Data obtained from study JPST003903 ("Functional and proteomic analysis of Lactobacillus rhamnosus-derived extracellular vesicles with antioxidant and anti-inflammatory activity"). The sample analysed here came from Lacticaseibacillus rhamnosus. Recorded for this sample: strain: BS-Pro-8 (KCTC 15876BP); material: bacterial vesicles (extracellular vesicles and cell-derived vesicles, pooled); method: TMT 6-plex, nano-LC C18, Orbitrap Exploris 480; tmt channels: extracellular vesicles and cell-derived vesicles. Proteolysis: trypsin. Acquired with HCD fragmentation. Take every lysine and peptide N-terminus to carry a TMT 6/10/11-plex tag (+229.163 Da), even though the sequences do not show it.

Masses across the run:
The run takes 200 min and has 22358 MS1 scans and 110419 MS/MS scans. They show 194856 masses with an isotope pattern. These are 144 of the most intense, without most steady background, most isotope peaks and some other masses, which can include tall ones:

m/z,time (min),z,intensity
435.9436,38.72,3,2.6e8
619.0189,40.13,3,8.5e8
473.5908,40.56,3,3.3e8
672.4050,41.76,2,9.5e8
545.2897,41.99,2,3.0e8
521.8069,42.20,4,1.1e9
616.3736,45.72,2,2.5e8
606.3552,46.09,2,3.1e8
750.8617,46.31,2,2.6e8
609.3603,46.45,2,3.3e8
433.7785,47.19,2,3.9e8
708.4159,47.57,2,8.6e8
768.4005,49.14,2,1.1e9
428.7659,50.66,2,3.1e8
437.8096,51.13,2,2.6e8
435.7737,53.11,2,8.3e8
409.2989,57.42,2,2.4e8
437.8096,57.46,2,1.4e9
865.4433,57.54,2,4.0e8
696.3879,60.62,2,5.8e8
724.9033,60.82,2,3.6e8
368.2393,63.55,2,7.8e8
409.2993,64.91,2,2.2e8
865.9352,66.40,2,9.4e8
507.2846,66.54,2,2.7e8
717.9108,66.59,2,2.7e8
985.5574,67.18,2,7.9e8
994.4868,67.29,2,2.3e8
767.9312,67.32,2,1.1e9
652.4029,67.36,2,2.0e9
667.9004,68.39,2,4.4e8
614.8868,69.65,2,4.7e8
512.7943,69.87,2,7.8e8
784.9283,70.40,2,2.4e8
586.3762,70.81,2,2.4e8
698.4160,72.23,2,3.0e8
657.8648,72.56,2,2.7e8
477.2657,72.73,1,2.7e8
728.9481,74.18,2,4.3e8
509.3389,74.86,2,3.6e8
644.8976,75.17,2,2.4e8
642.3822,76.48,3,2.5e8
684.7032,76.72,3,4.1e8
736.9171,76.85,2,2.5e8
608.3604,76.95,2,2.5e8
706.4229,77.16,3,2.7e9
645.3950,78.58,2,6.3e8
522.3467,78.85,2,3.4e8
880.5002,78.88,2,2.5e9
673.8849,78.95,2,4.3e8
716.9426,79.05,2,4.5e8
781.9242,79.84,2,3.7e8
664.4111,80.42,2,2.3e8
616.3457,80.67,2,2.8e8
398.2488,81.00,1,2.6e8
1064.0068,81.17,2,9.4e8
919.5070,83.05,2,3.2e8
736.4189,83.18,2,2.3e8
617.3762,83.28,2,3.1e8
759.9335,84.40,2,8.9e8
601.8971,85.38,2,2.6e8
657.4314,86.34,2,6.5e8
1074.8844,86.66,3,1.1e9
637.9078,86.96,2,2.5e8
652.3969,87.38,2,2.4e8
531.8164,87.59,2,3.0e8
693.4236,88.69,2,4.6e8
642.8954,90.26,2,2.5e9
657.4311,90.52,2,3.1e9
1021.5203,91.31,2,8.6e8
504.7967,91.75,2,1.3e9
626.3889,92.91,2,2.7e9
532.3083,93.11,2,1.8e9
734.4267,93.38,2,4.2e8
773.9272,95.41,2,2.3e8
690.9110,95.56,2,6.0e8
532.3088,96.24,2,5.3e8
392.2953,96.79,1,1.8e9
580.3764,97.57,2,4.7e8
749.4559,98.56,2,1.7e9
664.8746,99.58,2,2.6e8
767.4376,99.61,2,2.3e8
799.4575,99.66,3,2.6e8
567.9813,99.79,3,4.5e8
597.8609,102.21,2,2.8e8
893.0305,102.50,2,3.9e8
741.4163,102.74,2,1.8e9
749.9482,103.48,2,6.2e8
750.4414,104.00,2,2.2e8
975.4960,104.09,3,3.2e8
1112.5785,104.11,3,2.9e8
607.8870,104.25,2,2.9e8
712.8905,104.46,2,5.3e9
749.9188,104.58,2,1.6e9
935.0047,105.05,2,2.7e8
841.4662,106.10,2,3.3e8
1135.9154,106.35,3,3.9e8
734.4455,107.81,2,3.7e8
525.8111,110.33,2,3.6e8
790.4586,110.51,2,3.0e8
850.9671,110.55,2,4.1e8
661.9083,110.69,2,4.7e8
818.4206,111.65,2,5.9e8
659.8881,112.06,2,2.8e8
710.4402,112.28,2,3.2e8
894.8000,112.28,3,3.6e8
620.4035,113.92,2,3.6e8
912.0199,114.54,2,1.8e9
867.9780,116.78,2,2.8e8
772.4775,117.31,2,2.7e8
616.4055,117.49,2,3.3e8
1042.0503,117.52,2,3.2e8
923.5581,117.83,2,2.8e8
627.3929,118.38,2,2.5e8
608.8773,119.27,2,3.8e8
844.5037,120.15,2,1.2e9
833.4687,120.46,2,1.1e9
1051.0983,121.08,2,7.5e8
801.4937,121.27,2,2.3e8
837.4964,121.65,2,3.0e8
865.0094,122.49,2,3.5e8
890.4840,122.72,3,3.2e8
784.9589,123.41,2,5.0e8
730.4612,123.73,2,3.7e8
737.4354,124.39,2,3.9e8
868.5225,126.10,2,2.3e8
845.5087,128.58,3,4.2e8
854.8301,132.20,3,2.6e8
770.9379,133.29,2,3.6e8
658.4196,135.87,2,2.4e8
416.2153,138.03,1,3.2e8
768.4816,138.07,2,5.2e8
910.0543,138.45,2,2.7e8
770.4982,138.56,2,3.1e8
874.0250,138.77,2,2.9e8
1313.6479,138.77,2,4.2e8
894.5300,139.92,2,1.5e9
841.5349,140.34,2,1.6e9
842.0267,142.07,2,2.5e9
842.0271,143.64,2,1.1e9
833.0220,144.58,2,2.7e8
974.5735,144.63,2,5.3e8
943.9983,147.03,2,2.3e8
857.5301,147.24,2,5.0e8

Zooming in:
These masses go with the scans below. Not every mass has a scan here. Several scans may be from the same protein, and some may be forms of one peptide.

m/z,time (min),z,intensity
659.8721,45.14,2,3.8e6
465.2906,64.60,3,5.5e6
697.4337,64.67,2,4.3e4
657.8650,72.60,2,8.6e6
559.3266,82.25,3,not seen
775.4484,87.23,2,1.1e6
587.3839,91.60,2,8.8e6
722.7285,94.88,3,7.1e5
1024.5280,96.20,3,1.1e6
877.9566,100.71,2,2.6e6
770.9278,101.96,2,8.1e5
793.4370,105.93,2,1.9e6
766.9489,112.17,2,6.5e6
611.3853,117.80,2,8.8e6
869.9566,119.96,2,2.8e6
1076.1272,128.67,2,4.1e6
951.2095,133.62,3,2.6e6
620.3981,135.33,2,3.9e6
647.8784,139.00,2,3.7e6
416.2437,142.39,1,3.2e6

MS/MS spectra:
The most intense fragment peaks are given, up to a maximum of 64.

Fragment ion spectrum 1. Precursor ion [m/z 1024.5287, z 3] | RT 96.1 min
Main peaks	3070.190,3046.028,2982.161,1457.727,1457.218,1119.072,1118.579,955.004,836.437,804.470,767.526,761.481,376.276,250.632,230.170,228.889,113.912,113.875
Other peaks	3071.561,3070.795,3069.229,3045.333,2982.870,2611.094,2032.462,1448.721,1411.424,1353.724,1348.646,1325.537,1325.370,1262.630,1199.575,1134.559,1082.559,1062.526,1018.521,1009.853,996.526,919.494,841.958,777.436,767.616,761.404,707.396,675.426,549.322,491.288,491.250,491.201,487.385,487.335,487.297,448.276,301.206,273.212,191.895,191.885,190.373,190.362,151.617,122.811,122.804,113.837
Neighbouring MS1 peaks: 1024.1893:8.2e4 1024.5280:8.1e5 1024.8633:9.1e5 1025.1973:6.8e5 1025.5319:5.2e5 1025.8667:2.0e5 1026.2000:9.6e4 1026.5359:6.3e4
Call: AFTGTEPETPEENKYDEGLEK
Probability: 99%
From: Signal recognition particle receptor FtsY (ftsY, A0AB74IC83)
Annotated peaks:
230.170  cleaved tag
273.212  a(1)
301.206  b(1)
376.276  y(1)
448.276  b(2)
549.322  b(3)
675.426  y(4)
707.396  b(5)
777.436  y(9)^2
804.470  y(5)
836.437  b(6)
841.958  y(10)^2
919.494  y(6)
955.004  y(12)^2
996.526  y(13)-H2O^2
1018.521  parent-H2O^3
1062.526  b(8)
1082.559  y(7)
1118.579  y(15)^2
1119.072  y(15)^2 iso1
1134.559  b(16)^2
1348.646  b(20)^2
3071.561  parent

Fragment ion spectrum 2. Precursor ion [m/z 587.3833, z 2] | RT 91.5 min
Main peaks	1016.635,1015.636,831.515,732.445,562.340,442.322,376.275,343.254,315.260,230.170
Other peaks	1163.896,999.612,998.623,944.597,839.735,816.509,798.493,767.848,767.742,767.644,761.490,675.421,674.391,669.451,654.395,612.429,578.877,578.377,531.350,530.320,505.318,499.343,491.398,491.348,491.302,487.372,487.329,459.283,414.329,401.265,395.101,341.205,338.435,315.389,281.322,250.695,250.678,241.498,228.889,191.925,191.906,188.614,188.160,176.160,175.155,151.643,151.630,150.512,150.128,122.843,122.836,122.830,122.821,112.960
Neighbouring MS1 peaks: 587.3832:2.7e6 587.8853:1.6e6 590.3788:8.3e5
Call: LVGLGEK
Probability: 99%
From: Signal recognition particle receptor FtsY (ftsY, A0AB74IC83)
Annotated peaks:
230.170  cleaved tag
315.260  a(1)
343.254  b(1)
376.275  y(1)
414.329  a(2)
442.322  b(2)
499.343  b(3)
505.318  y(2)
562.340  y(3)
578.377  parent-H2O^2
578.877  parent-H2O^2 iso1
612.429  b(4)
669.451  b(5)
675.421  y(4)
732.445  y(5)
798.493  b(6)
831.515  y(6)

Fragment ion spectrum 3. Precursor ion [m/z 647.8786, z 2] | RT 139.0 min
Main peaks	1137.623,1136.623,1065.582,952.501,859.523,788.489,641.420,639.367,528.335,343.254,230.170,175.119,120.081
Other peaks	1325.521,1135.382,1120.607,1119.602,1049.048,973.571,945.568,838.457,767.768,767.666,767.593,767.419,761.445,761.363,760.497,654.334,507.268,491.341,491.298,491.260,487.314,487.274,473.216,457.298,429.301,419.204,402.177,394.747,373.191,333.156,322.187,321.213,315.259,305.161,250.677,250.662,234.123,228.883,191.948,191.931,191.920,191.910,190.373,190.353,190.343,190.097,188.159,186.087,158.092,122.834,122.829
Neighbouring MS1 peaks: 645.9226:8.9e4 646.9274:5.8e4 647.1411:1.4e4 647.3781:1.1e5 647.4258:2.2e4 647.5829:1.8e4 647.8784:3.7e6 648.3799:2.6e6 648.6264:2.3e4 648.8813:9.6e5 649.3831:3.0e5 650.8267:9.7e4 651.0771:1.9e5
Call: LNALFANFR
Probability: 99%
From: Signal recognition particle receptor FtsY (ftsY, A0AB74IC83)
Annotated peaks:
120.081  Imm-F
158.092  y(1)-NH3
175.119  y(1)
186.087  internal NA
230.170  cleaved tag
305.161  y(2)-NH3
315.259  a(1)
322.187  y(2)
333.156  internal FAN
343.254  b(1)
419.204  y(3)-NH3
429.301  a(2)
457.298  b(2)
507.268  y(4)
528.335  b(3)
639.367  parent-NH3^2
641.420  b(4)
654.334  y(5)
760.497  a(5)
767.419  y(6)
788.489  b(5)
838.457  y(7)
859.523  b(6)
945.568  a(7)
952.501  y(8)
973.571  b(7)

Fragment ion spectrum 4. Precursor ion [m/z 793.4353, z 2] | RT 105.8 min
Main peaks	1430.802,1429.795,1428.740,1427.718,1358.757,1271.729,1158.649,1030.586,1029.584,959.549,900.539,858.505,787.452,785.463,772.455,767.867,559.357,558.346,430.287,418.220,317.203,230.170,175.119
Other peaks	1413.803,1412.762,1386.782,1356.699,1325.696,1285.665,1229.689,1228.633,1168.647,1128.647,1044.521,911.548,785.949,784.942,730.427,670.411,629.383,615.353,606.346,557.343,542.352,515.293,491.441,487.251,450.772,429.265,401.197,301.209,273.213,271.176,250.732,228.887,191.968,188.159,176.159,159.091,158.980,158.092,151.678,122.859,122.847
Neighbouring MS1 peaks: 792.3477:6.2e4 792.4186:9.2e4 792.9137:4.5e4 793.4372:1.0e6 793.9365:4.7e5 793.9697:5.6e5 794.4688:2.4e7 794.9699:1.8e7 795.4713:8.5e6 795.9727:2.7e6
Call: AGAIQQLQEWGR
Probability: 90%
From: Signal recognition particle receptor FtsY (ftsY, A0AB74IC83)
Annotated peaks:
158.092  y(1)-NH3
159.091  Imm-W
175.119  y(1)
230.170  cleaved tag
273.213  a(1)
301.209  b(1)
401.197  y(3)-NH3
418.220  y(3)
429.265  b(3)
542.352  b(4)
670.411  b(5)
911.548  b(7)
1044.521  y(8)
1168.647  b(9)
1228.633  y(10)
1285.665  y(11)

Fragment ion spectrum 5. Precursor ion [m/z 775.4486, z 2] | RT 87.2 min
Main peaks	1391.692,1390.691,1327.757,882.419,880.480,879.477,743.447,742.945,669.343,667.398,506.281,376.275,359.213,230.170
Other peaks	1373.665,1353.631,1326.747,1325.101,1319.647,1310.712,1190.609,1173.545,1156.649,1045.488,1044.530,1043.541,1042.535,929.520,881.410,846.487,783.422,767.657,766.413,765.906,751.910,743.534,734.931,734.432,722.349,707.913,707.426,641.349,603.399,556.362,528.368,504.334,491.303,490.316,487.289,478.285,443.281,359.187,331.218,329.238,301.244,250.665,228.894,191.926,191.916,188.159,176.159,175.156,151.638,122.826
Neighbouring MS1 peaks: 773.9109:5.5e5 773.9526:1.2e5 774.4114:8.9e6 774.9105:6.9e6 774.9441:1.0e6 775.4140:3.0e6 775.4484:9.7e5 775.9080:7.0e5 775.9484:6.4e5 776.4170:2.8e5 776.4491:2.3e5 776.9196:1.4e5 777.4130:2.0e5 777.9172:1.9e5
Call: VNLM[Oxidation]NELNK as its M+1 isotope
Probability: 85%
Competing matches: anything else [15%]
From: Signal recognition particle receptor FtsY (ftsY, A0AB74IC83)
Annotated peaks:
230.170  cleaved tag
301.244  a(1)
329.238  b(1)
376.275  y(1)
443.281  b(2)
490.316  y(2)
528.368  a(3)
556.362  b(3)
603.399  y(3)
742.945  parent-CH4SO^2
743.447  parent-CH4SO^2 iso1
846.487  y(5)
929.520  y(6)-CH4SO
1042.535  b(7)-NH3
1043.541  b(7)-NH3 iso1
1156.649  y(8)-CH4SO

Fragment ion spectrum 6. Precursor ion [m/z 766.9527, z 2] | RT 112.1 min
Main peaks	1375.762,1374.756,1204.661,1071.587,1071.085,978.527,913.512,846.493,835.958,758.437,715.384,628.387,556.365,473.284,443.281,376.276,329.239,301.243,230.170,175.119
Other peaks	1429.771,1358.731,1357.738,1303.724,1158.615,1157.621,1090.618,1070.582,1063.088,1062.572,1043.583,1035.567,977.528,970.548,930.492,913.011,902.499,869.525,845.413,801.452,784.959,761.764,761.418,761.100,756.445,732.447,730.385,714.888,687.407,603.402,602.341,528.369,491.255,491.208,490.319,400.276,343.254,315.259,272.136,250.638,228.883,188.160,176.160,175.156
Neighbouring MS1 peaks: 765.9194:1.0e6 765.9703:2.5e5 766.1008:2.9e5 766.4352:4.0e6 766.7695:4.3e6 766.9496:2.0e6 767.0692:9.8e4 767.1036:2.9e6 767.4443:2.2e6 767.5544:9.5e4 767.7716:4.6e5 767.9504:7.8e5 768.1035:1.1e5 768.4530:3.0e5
Call: VNLMNELNK
Probability: 99%
From: Signal recognition particle receptor FtsY (ftsY, A0AB74IC83)
Annotated peaks:
230.170  cleaved tag
301.243  a(1)
329.239  b(1)
376.276  y(1)
443.281  b(2)
490.319  y(2)
528.369  a(3)
556.365  b(3)
603.402  y(3)
687.407  b(4)
732.447  y(4)
758.437  parent-NH3^2
801.452  b(5)
846.493  y(5)
902.499  a(6)
930.492  b(6)
977.528  y(6)
1043.583  b(7)
1090.618  y(7)
1157.621  b(8)
1204.661  y(8)

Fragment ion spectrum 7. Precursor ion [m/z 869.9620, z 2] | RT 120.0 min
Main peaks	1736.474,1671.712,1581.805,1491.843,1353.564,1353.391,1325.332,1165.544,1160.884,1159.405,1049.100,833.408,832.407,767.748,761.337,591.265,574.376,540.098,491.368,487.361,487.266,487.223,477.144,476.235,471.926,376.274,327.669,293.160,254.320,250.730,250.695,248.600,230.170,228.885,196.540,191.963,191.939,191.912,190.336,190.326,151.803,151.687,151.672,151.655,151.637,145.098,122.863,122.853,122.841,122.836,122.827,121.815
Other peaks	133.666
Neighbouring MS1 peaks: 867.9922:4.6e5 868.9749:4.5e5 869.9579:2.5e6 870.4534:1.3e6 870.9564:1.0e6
Call: MDDLQAFDPTK
Probability: 90%
From: Signal recognition particle receptor FtsY (ftsY, A0AB74IC83)
Annotated peaks:
230.170  cleaved tag
376.274  y(1)
476.235  b(2)
574.376  y(3)
591.265  b(3)
832.407  b(5)
1165.544  b(8)

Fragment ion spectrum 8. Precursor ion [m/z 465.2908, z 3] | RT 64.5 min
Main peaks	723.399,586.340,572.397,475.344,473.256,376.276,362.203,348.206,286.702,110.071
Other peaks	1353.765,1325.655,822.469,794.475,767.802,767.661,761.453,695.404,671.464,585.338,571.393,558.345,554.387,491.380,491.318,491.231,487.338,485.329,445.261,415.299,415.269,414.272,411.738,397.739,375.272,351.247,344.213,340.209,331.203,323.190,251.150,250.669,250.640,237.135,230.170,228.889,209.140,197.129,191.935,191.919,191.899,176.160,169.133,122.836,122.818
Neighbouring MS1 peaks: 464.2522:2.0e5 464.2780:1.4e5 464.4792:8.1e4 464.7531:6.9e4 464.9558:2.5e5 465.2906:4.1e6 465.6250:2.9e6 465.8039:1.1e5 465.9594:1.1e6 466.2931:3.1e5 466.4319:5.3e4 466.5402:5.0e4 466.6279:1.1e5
Call: NELHVPVK
Probability: 99%
From: Signal recognition particle receptor FtsY (ftsY, A0AB74IC83)
Annotated peaks:
110.071  Imm-H
169.133  internal VP-CO
197.129  internal VP
209.140  internal HV-CO
230.170  cleaved tag
237.135  internal HV
251.150  internal LH
286.702  y(3)^2
344.213  b(1)
362.203  b(4)^2
376.276  y(1)
411.738  b(5)^2
445.261  a(2)
473.256  b(2)
475.344  y(2)
554.387  y(3)-H2O
558.345  a(3)
572.397  y(3)
586.340  b(3)
671.464  y(4)
695.404  a(4)
723.399  b(4)
794.475  a(5)
822.469  b(5)

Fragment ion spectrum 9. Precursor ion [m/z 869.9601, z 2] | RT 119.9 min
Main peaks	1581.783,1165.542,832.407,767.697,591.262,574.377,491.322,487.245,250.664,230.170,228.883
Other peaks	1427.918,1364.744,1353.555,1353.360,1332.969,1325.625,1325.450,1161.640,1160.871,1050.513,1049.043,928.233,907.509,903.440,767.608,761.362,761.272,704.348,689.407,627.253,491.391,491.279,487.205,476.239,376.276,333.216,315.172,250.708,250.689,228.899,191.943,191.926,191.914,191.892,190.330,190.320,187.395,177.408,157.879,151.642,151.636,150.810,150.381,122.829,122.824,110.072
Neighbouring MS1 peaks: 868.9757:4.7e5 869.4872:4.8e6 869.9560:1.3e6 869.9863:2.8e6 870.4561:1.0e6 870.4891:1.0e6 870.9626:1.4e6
The same precursor as scan 7 and at about the same time. Recurring here: that scan's b(2), b(3), b(5), b(8), y(1) and y(3).
Call: MDDLQAFDPTK
Probability: 99%
From: Signal recognition particle receptor FtsY (ftsY, A0AB74IC83)
Annotated peaks:
230.170  cleaved tag
333.216  a(1)
376.276  y(1)
476.239  b(2)
574.377  y(3)
591.262  b(3)
689.407  y(4)
704.348  b(4)
832.407  b(5)
903.440  b(6)
907.509  y(6)
1050.513  b(7)
1165.542  b(8)

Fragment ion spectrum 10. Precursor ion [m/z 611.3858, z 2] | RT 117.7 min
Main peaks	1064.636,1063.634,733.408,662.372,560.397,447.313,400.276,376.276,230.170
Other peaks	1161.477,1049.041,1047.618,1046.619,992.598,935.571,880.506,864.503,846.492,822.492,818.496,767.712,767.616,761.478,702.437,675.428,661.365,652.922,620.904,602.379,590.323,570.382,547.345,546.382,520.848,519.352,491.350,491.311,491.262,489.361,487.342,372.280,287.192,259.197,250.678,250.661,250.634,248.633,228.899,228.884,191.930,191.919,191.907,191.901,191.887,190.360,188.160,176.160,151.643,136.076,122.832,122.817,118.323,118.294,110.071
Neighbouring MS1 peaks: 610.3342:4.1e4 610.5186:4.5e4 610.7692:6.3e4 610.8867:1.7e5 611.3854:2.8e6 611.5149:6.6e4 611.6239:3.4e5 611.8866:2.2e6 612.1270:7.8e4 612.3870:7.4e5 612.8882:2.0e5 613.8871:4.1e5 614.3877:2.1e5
Call: GLFDAIK
Probability: 99%
From: Signal recognition particle receptor FtsY (ftsY, A0AB74IC83)
Annotated peaks:
230.170  cleaved tag
259.197  a(1)
287.192  b(1)
372.280  a(2)
376.276  y(1)
400.276  b(2)
489.361  y(2)
519.352  a(3)
547.345  b(3)
560.397  y(3)
602.379  parent-H2O^2
662.372  b(4)
675.428  y(4)
733.408  b(5)
818.496  a(6)
822.492  y(5)
846.492  b(6)
935.571  y(6)

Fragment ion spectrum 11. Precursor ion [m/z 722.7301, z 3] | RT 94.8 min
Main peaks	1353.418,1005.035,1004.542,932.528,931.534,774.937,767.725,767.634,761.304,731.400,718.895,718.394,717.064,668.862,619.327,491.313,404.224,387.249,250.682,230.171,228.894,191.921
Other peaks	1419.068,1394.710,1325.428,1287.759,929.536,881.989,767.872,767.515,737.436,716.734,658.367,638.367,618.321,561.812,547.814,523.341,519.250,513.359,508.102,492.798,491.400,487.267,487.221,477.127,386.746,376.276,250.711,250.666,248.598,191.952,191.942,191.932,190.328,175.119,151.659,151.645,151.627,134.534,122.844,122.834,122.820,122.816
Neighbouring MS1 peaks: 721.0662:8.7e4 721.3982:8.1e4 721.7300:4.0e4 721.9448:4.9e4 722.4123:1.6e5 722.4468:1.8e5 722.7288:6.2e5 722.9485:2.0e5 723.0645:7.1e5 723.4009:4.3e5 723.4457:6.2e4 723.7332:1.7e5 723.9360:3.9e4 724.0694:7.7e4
Call: AKDEGYDVVLVDTAGR
Probability: 99%
From: Signal recognition particle receptor FtsY (ftsY, A0AB74IC83)
Annotated peaks:
175.119  y(1)
230.171  cleaved tag
387.249  b(3)^2
404.224  y(4)
519.250  y(5)
561.812  b(6)^2
618.321  y(6)
619.327  b(7)^2
668.862  b(8)^2
716.734  parent-H2O^3
717.064  parent-H2O^3 iso1
718.394  b(9)^2
718.895  b(9)^2 iso1
731.400  y(7)
774.937  b(10)^2
881.989  b(12)^2
929.536  y(9)

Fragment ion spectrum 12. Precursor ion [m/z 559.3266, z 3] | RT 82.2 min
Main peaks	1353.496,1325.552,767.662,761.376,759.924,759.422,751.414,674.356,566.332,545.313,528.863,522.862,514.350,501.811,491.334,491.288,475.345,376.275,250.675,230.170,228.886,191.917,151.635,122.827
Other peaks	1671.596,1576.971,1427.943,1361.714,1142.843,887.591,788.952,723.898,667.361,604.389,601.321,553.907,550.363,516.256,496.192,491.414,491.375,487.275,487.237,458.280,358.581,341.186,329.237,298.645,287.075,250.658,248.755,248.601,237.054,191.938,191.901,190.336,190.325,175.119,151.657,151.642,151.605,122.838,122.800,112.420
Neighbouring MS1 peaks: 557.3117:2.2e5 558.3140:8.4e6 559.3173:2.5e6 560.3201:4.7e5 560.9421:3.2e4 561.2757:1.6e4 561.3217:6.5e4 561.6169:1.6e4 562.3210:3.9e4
Call: LSDELREEVK
Probability: 99%
From: Signal recognition particle receptor FtsY (ftsY, A0AB74IC83)
Annotated peaks:
230.170  cleaved tag
376.275  y(1)
475.345  y(2)
501.811  y(6)^2
545.313  b(3)
566.332  y(7)^2
601.321  b(8)^2
604.389  y(3)
667.361  y(9)^2
674.356  b(4)

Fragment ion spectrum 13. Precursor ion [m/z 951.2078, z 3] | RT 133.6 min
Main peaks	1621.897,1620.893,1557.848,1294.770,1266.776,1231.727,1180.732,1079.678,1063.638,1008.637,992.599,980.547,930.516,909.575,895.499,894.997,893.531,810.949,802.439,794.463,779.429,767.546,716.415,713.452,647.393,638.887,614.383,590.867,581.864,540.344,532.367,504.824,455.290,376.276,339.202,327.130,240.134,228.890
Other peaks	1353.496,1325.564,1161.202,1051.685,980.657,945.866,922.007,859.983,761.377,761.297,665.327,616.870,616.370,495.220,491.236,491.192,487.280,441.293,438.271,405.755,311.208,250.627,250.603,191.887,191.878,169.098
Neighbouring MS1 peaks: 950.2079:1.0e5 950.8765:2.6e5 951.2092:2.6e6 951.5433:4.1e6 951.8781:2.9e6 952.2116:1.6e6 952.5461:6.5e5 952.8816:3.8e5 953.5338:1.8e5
Call: RVEVPVVATNPGGDPAAVVFDGVK
Probability: 99%
From: Signal recognition particle receptor FtsY (ftsY, A0AB74IC83)
Annotated peaks:
169.098  internal PA
240.134  internal PAA
327.130  internal PGGD
339.202  internal PAAV
376.276  y(1)
405.755  b(5)^2
438.271  internal PAAVV
455.290  b(6)^2
495.220  internal PGGDPA
504.824  b(7)^2
532.367  y(3)
540.344  b(8)^2
581.864  b(9)-H2O^2
590.867  b(9)^2
614.383  b(3)
616.370  y(10)^2
616.870  y(10)^2 iso1
638.887  b(10)-H2O^2
647.393  y(4)
713.452  b(4)
716.415  b(12)-NH3^2
779.429  y(14)^2
794.463  y(5)
802.439  b(14)-NH3^2
810.949  b(14)^2
893.531  y(6)
894.997  b(16)^2
895.499  b(16)^2 iso1
909.575  b(6)
922.007  b(17)-NH3^2
930.516  b(17)^2
992.599  y(7)
1008.637  b(7)
1051.685  a(8)
1063.638  y(8)
1079.678  b(8)
1180.732  b(9)
1231.727  y(10)
1266.776  a(10)
1294.770  b(10)
1557.848  y(14)
1620.893  b(14)
1621.897  b(14) iso1

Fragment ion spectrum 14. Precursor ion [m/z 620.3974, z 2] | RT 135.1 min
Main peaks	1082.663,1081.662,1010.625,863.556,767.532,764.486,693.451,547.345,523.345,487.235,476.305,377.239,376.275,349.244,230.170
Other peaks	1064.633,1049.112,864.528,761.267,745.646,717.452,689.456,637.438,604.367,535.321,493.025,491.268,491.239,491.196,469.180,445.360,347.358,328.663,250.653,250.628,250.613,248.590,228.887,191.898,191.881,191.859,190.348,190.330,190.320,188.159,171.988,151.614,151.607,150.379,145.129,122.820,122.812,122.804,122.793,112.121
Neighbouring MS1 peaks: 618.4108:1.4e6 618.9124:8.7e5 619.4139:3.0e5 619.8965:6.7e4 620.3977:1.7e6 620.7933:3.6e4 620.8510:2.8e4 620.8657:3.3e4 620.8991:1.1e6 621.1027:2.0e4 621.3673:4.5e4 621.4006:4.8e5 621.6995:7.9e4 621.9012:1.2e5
Call: FVAGLFK
Probability: 99%
From: Signal recognition particle receptor FtsY (ftsY, A0AB74IC83)
Annotated peaks:
230.170  cleaved tag
349.244  a(1)
376.275  y(1)
377.239  b(1)
476.305  b(2)
523.345  y(2)
547.345  b(3)
604.367  b(4)
689.456  a(5)
693.451  y(4)
717.452  b(5)
764.486  y(5)
863.556  y(6)
864.528  b(6)

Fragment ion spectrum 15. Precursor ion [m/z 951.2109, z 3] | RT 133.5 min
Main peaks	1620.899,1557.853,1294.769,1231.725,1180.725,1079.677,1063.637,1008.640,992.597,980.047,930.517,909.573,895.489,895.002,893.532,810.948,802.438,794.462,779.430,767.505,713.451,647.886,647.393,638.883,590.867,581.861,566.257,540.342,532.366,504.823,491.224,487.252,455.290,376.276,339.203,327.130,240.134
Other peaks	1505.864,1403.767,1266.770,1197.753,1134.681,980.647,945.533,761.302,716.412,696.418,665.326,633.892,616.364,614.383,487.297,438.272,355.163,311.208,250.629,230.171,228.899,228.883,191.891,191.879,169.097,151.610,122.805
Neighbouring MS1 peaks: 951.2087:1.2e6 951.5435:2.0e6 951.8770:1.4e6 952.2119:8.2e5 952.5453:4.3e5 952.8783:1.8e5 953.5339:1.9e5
The same precursor as scan 13 and at about the same time. The peaks in common include that scan's y(5), y(6), y(7), y(8), y(10), y(10)^2, y(14) and y(14)^2.
Call: RVEVPVVATNPGGDPAAVVFDGVK
Probability: 99%
From: Signal recognition particle receptor FtsY (ftsY, A0AB74IC83)
Annotated peaks:
169.097  internal PA
230.171  cleaved tag
240.134  internal PAA
327.130  internal PGGD
339.203  internal PAAV
355.163  internal DPAA
376.276  y(1)
438.272  internal PAAVV
455.290  b(6)^2
504.823  b(7)^2
532.366  y(3)
540.342  b(8)^2
581.861  b(9)-H2O^2
590.867  b(9)^2
614.383  b(3)
616.364  y(10)^2
638.883  b(10)-H2O^2
647.393  y(4)
647.886  b(10)^2
696.418  b(11)^2
713.451  b(4)
716.412  b(12)-NH3^2
779.430  y(14)^2
794.462  y(5)
802.438  b(14)-NH3^2
810.948  b(14)^2
893.532  y(6)
895.002  b(16)^2
909.573  b(6)
930.517  b(17)^2
945.533  parent-NH3^3
980.047  b(18)^2
980.647  a(7)
992.597  y(7)
1008.640  b(7)
1063.637  y(8)
1079.677  b(8)
1134.681  y(9)
1180.725  b(9)
1231.725  y(10)
1266.770  a(10)
1294.769  b(10)
1403.767  y(12)
1505.864  b(13)
1557.853  y(14)
1620.899  b(14)

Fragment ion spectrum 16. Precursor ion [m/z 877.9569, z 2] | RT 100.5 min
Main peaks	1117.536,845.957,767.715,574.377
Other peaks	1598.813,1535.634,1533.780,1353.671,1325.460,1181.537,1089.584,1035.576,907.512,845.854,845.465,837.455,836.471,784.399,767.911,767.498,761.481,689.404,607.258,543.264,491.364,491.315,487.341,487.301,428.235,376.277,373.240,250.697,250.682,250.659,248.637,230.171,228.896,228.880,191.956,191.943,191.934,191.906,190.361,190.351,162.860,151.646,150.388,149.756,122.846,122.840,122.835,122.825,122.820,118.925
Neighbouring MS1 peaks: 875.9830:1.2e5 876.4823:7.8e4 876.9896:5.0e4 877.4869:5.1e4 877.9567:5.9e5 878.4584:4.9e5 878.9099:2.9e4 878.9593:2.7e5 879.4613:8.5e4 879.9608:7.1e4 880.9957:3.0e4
Compared with scan 7, the neutral mass is about 15.99 Da heavier. Shared peaks include that scan's y(1) and y(3). Moved by the same mass: scan 7's b(3) to 607.258, b(8) to 1181.537.
Call: M[Oxidation]DDLQAFDPTK
Probability: 99%
From: Signal recognition particle receptor FtsY (ftsY, A0AB74IC83)
Annotated peaks:
230.171  cleaved tag
376.277  y(1)
428.235  b(2)-CH4SO
543.264  b(3)-CH4SO
574.377  y(3)
607.258  b(3)
689.404  y(4)
836.471  y(5)
845.957  parent-CH4SO^2
907.512  y(6)
1035.576  y(7)
1117.536  b(8)-CH4SO
1181.537  b(8)

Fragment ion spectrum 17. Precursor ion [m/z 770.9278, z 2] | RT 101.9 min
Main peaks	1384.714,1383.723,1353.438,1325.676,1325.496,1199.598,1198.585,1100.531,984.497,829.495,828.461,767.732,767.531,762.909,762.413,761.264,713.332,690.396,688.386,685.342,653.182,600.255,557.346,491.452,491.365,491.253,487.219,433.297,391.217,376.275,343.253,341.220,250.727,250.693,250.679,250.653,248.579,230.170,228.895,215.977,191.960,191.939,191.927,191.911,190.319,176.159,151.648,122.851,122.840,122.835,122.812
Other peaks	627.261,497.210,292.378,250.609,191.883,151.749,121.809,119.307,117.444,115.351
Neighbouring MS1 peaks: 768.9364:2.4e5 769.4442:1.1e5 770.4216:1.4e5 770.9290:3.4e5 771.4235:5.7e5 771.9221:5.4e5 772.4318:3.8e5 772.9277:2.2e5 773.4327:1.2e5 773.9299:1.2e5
Call: LVDMYGEAGK
Probability: 99%
From: Signal recognition particle receptor FtsY (ftsY, A0AB74IC83)
Annotated peaks:
230.170  cleaved tag
343.253  b(1)
376.275  y(1)
433.297  y(2)
557.346  b(3)
688.386  b(4)
690.396  y(5)
762.413  parent-NH3^2
762.909  parent-NH3^2 iso1
984.497  y(7)
1198.585  y(9)
1199.598  y(9) iso1

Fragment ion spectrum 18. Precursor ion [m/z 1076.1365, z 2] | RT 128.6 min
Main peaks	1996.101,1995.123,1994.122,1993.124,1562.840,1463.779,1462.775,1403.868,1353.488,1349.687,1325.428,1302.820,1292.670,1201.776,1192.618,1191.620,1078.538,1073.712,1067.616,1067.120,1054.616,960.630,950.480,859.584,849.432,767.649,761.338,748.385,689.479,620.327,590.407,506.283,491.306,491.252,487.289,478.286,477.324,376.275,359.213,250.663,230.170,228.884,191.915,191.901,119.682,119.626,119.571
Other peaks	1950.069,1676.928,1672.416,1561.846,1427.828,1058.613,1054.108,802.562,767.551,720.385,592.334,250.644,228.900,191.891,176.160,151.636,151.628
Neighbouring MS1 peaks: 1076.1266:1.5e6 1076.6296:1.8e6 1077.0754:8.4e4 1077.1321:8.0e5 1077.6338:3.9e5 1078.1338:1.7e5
Call: EFNQTTQITGIVLTK
Probability: 90%
From: Signal recognition particle receptor FtsY (ftsY, A0AB74IC83)
Annotated peaks:
230.170  cleaved tag
359.213  b(1)
376.275  y(1)
477.324  y(2)
478.286  a(2)
506.283  b(2)
590.407  y(3)
592.334  a(3)
620.327  b(3)
689.479  y(4)
720.385  a(4)
748.385  b(4)
802.562  y(5)
849.432  b(5)
859.584  y(6)
950.480  b(6)
960.630  y(7)
1067.120  parent-H2O^2
1067.616  parent-NH3^2
1073.712  y(8)
1078.538  b(7)
1191.620  b(8)
1192.618  b(8) iso1
1201.776  y(9)
1292.670  b(9)
1302.820  y(10)
1349.687  b(10)
1403.868  y(11)
1462.775  b(11)
1463.779  b(11) iso1
1561.846  b(12)
1562.840  b(12) iso1

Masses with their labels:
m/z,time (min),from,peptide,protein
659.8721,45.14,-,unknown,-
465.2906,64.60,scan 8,NELHVPVK,ftsY
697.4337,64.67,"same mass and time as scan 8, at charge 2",NELHVPVK,ftsY
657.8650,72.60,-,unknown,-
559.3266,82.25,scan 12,LSDELREEVK,ftsY
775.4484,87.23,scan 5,VNLM[Oxidation]NELNK as its M+1 isotope,ftsY
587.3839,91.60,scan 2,LVGLGEK,ftsY
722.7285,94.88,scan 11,AKDEGYDVVLVDTAGR,ftsY
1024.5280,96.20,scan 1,AFTGTEPETPEENKYDEGLEK,ftsY
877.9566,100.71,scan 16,M[Oxidation]DDLQAFDPTK,ftsY
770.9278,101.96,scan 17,LVDMYGEAGK,ftsY
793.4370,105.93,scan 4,AGAIQQLQEWGR,ftsY
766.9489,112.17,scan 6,VNLMNELNK,ftsY
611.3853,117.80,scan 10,GLFDAIK,ftsY
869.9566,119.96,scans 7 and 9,MDDLQAFDPTK,ftsY
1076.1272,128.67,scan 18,EFNQTTQITGIVLTK,ftsY
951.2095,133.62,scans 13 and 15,RVEVPVVATNPGGDPAAVVFDGVK,ftsY
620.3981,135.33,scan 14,FVAGLFK,ftsY
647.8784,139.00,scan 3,LNALFANFR,ftsY
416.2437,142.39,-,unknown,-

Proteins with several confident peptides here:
- Scans 1, 2, 3, 4, 5, 6, 7, 8, 9, 10, 11, 12, 13, 14, 15, 16, 17 and 18: 14 peptides of Signal recognition particle receptor FtsY (ftsY, A0AB74IC83). These scans cover residues 2-8, 10-30, 39-47, 74-83, 101-110, 164-199, 201-216, 221-229, 263-277 and 292-324 of its 331 residues.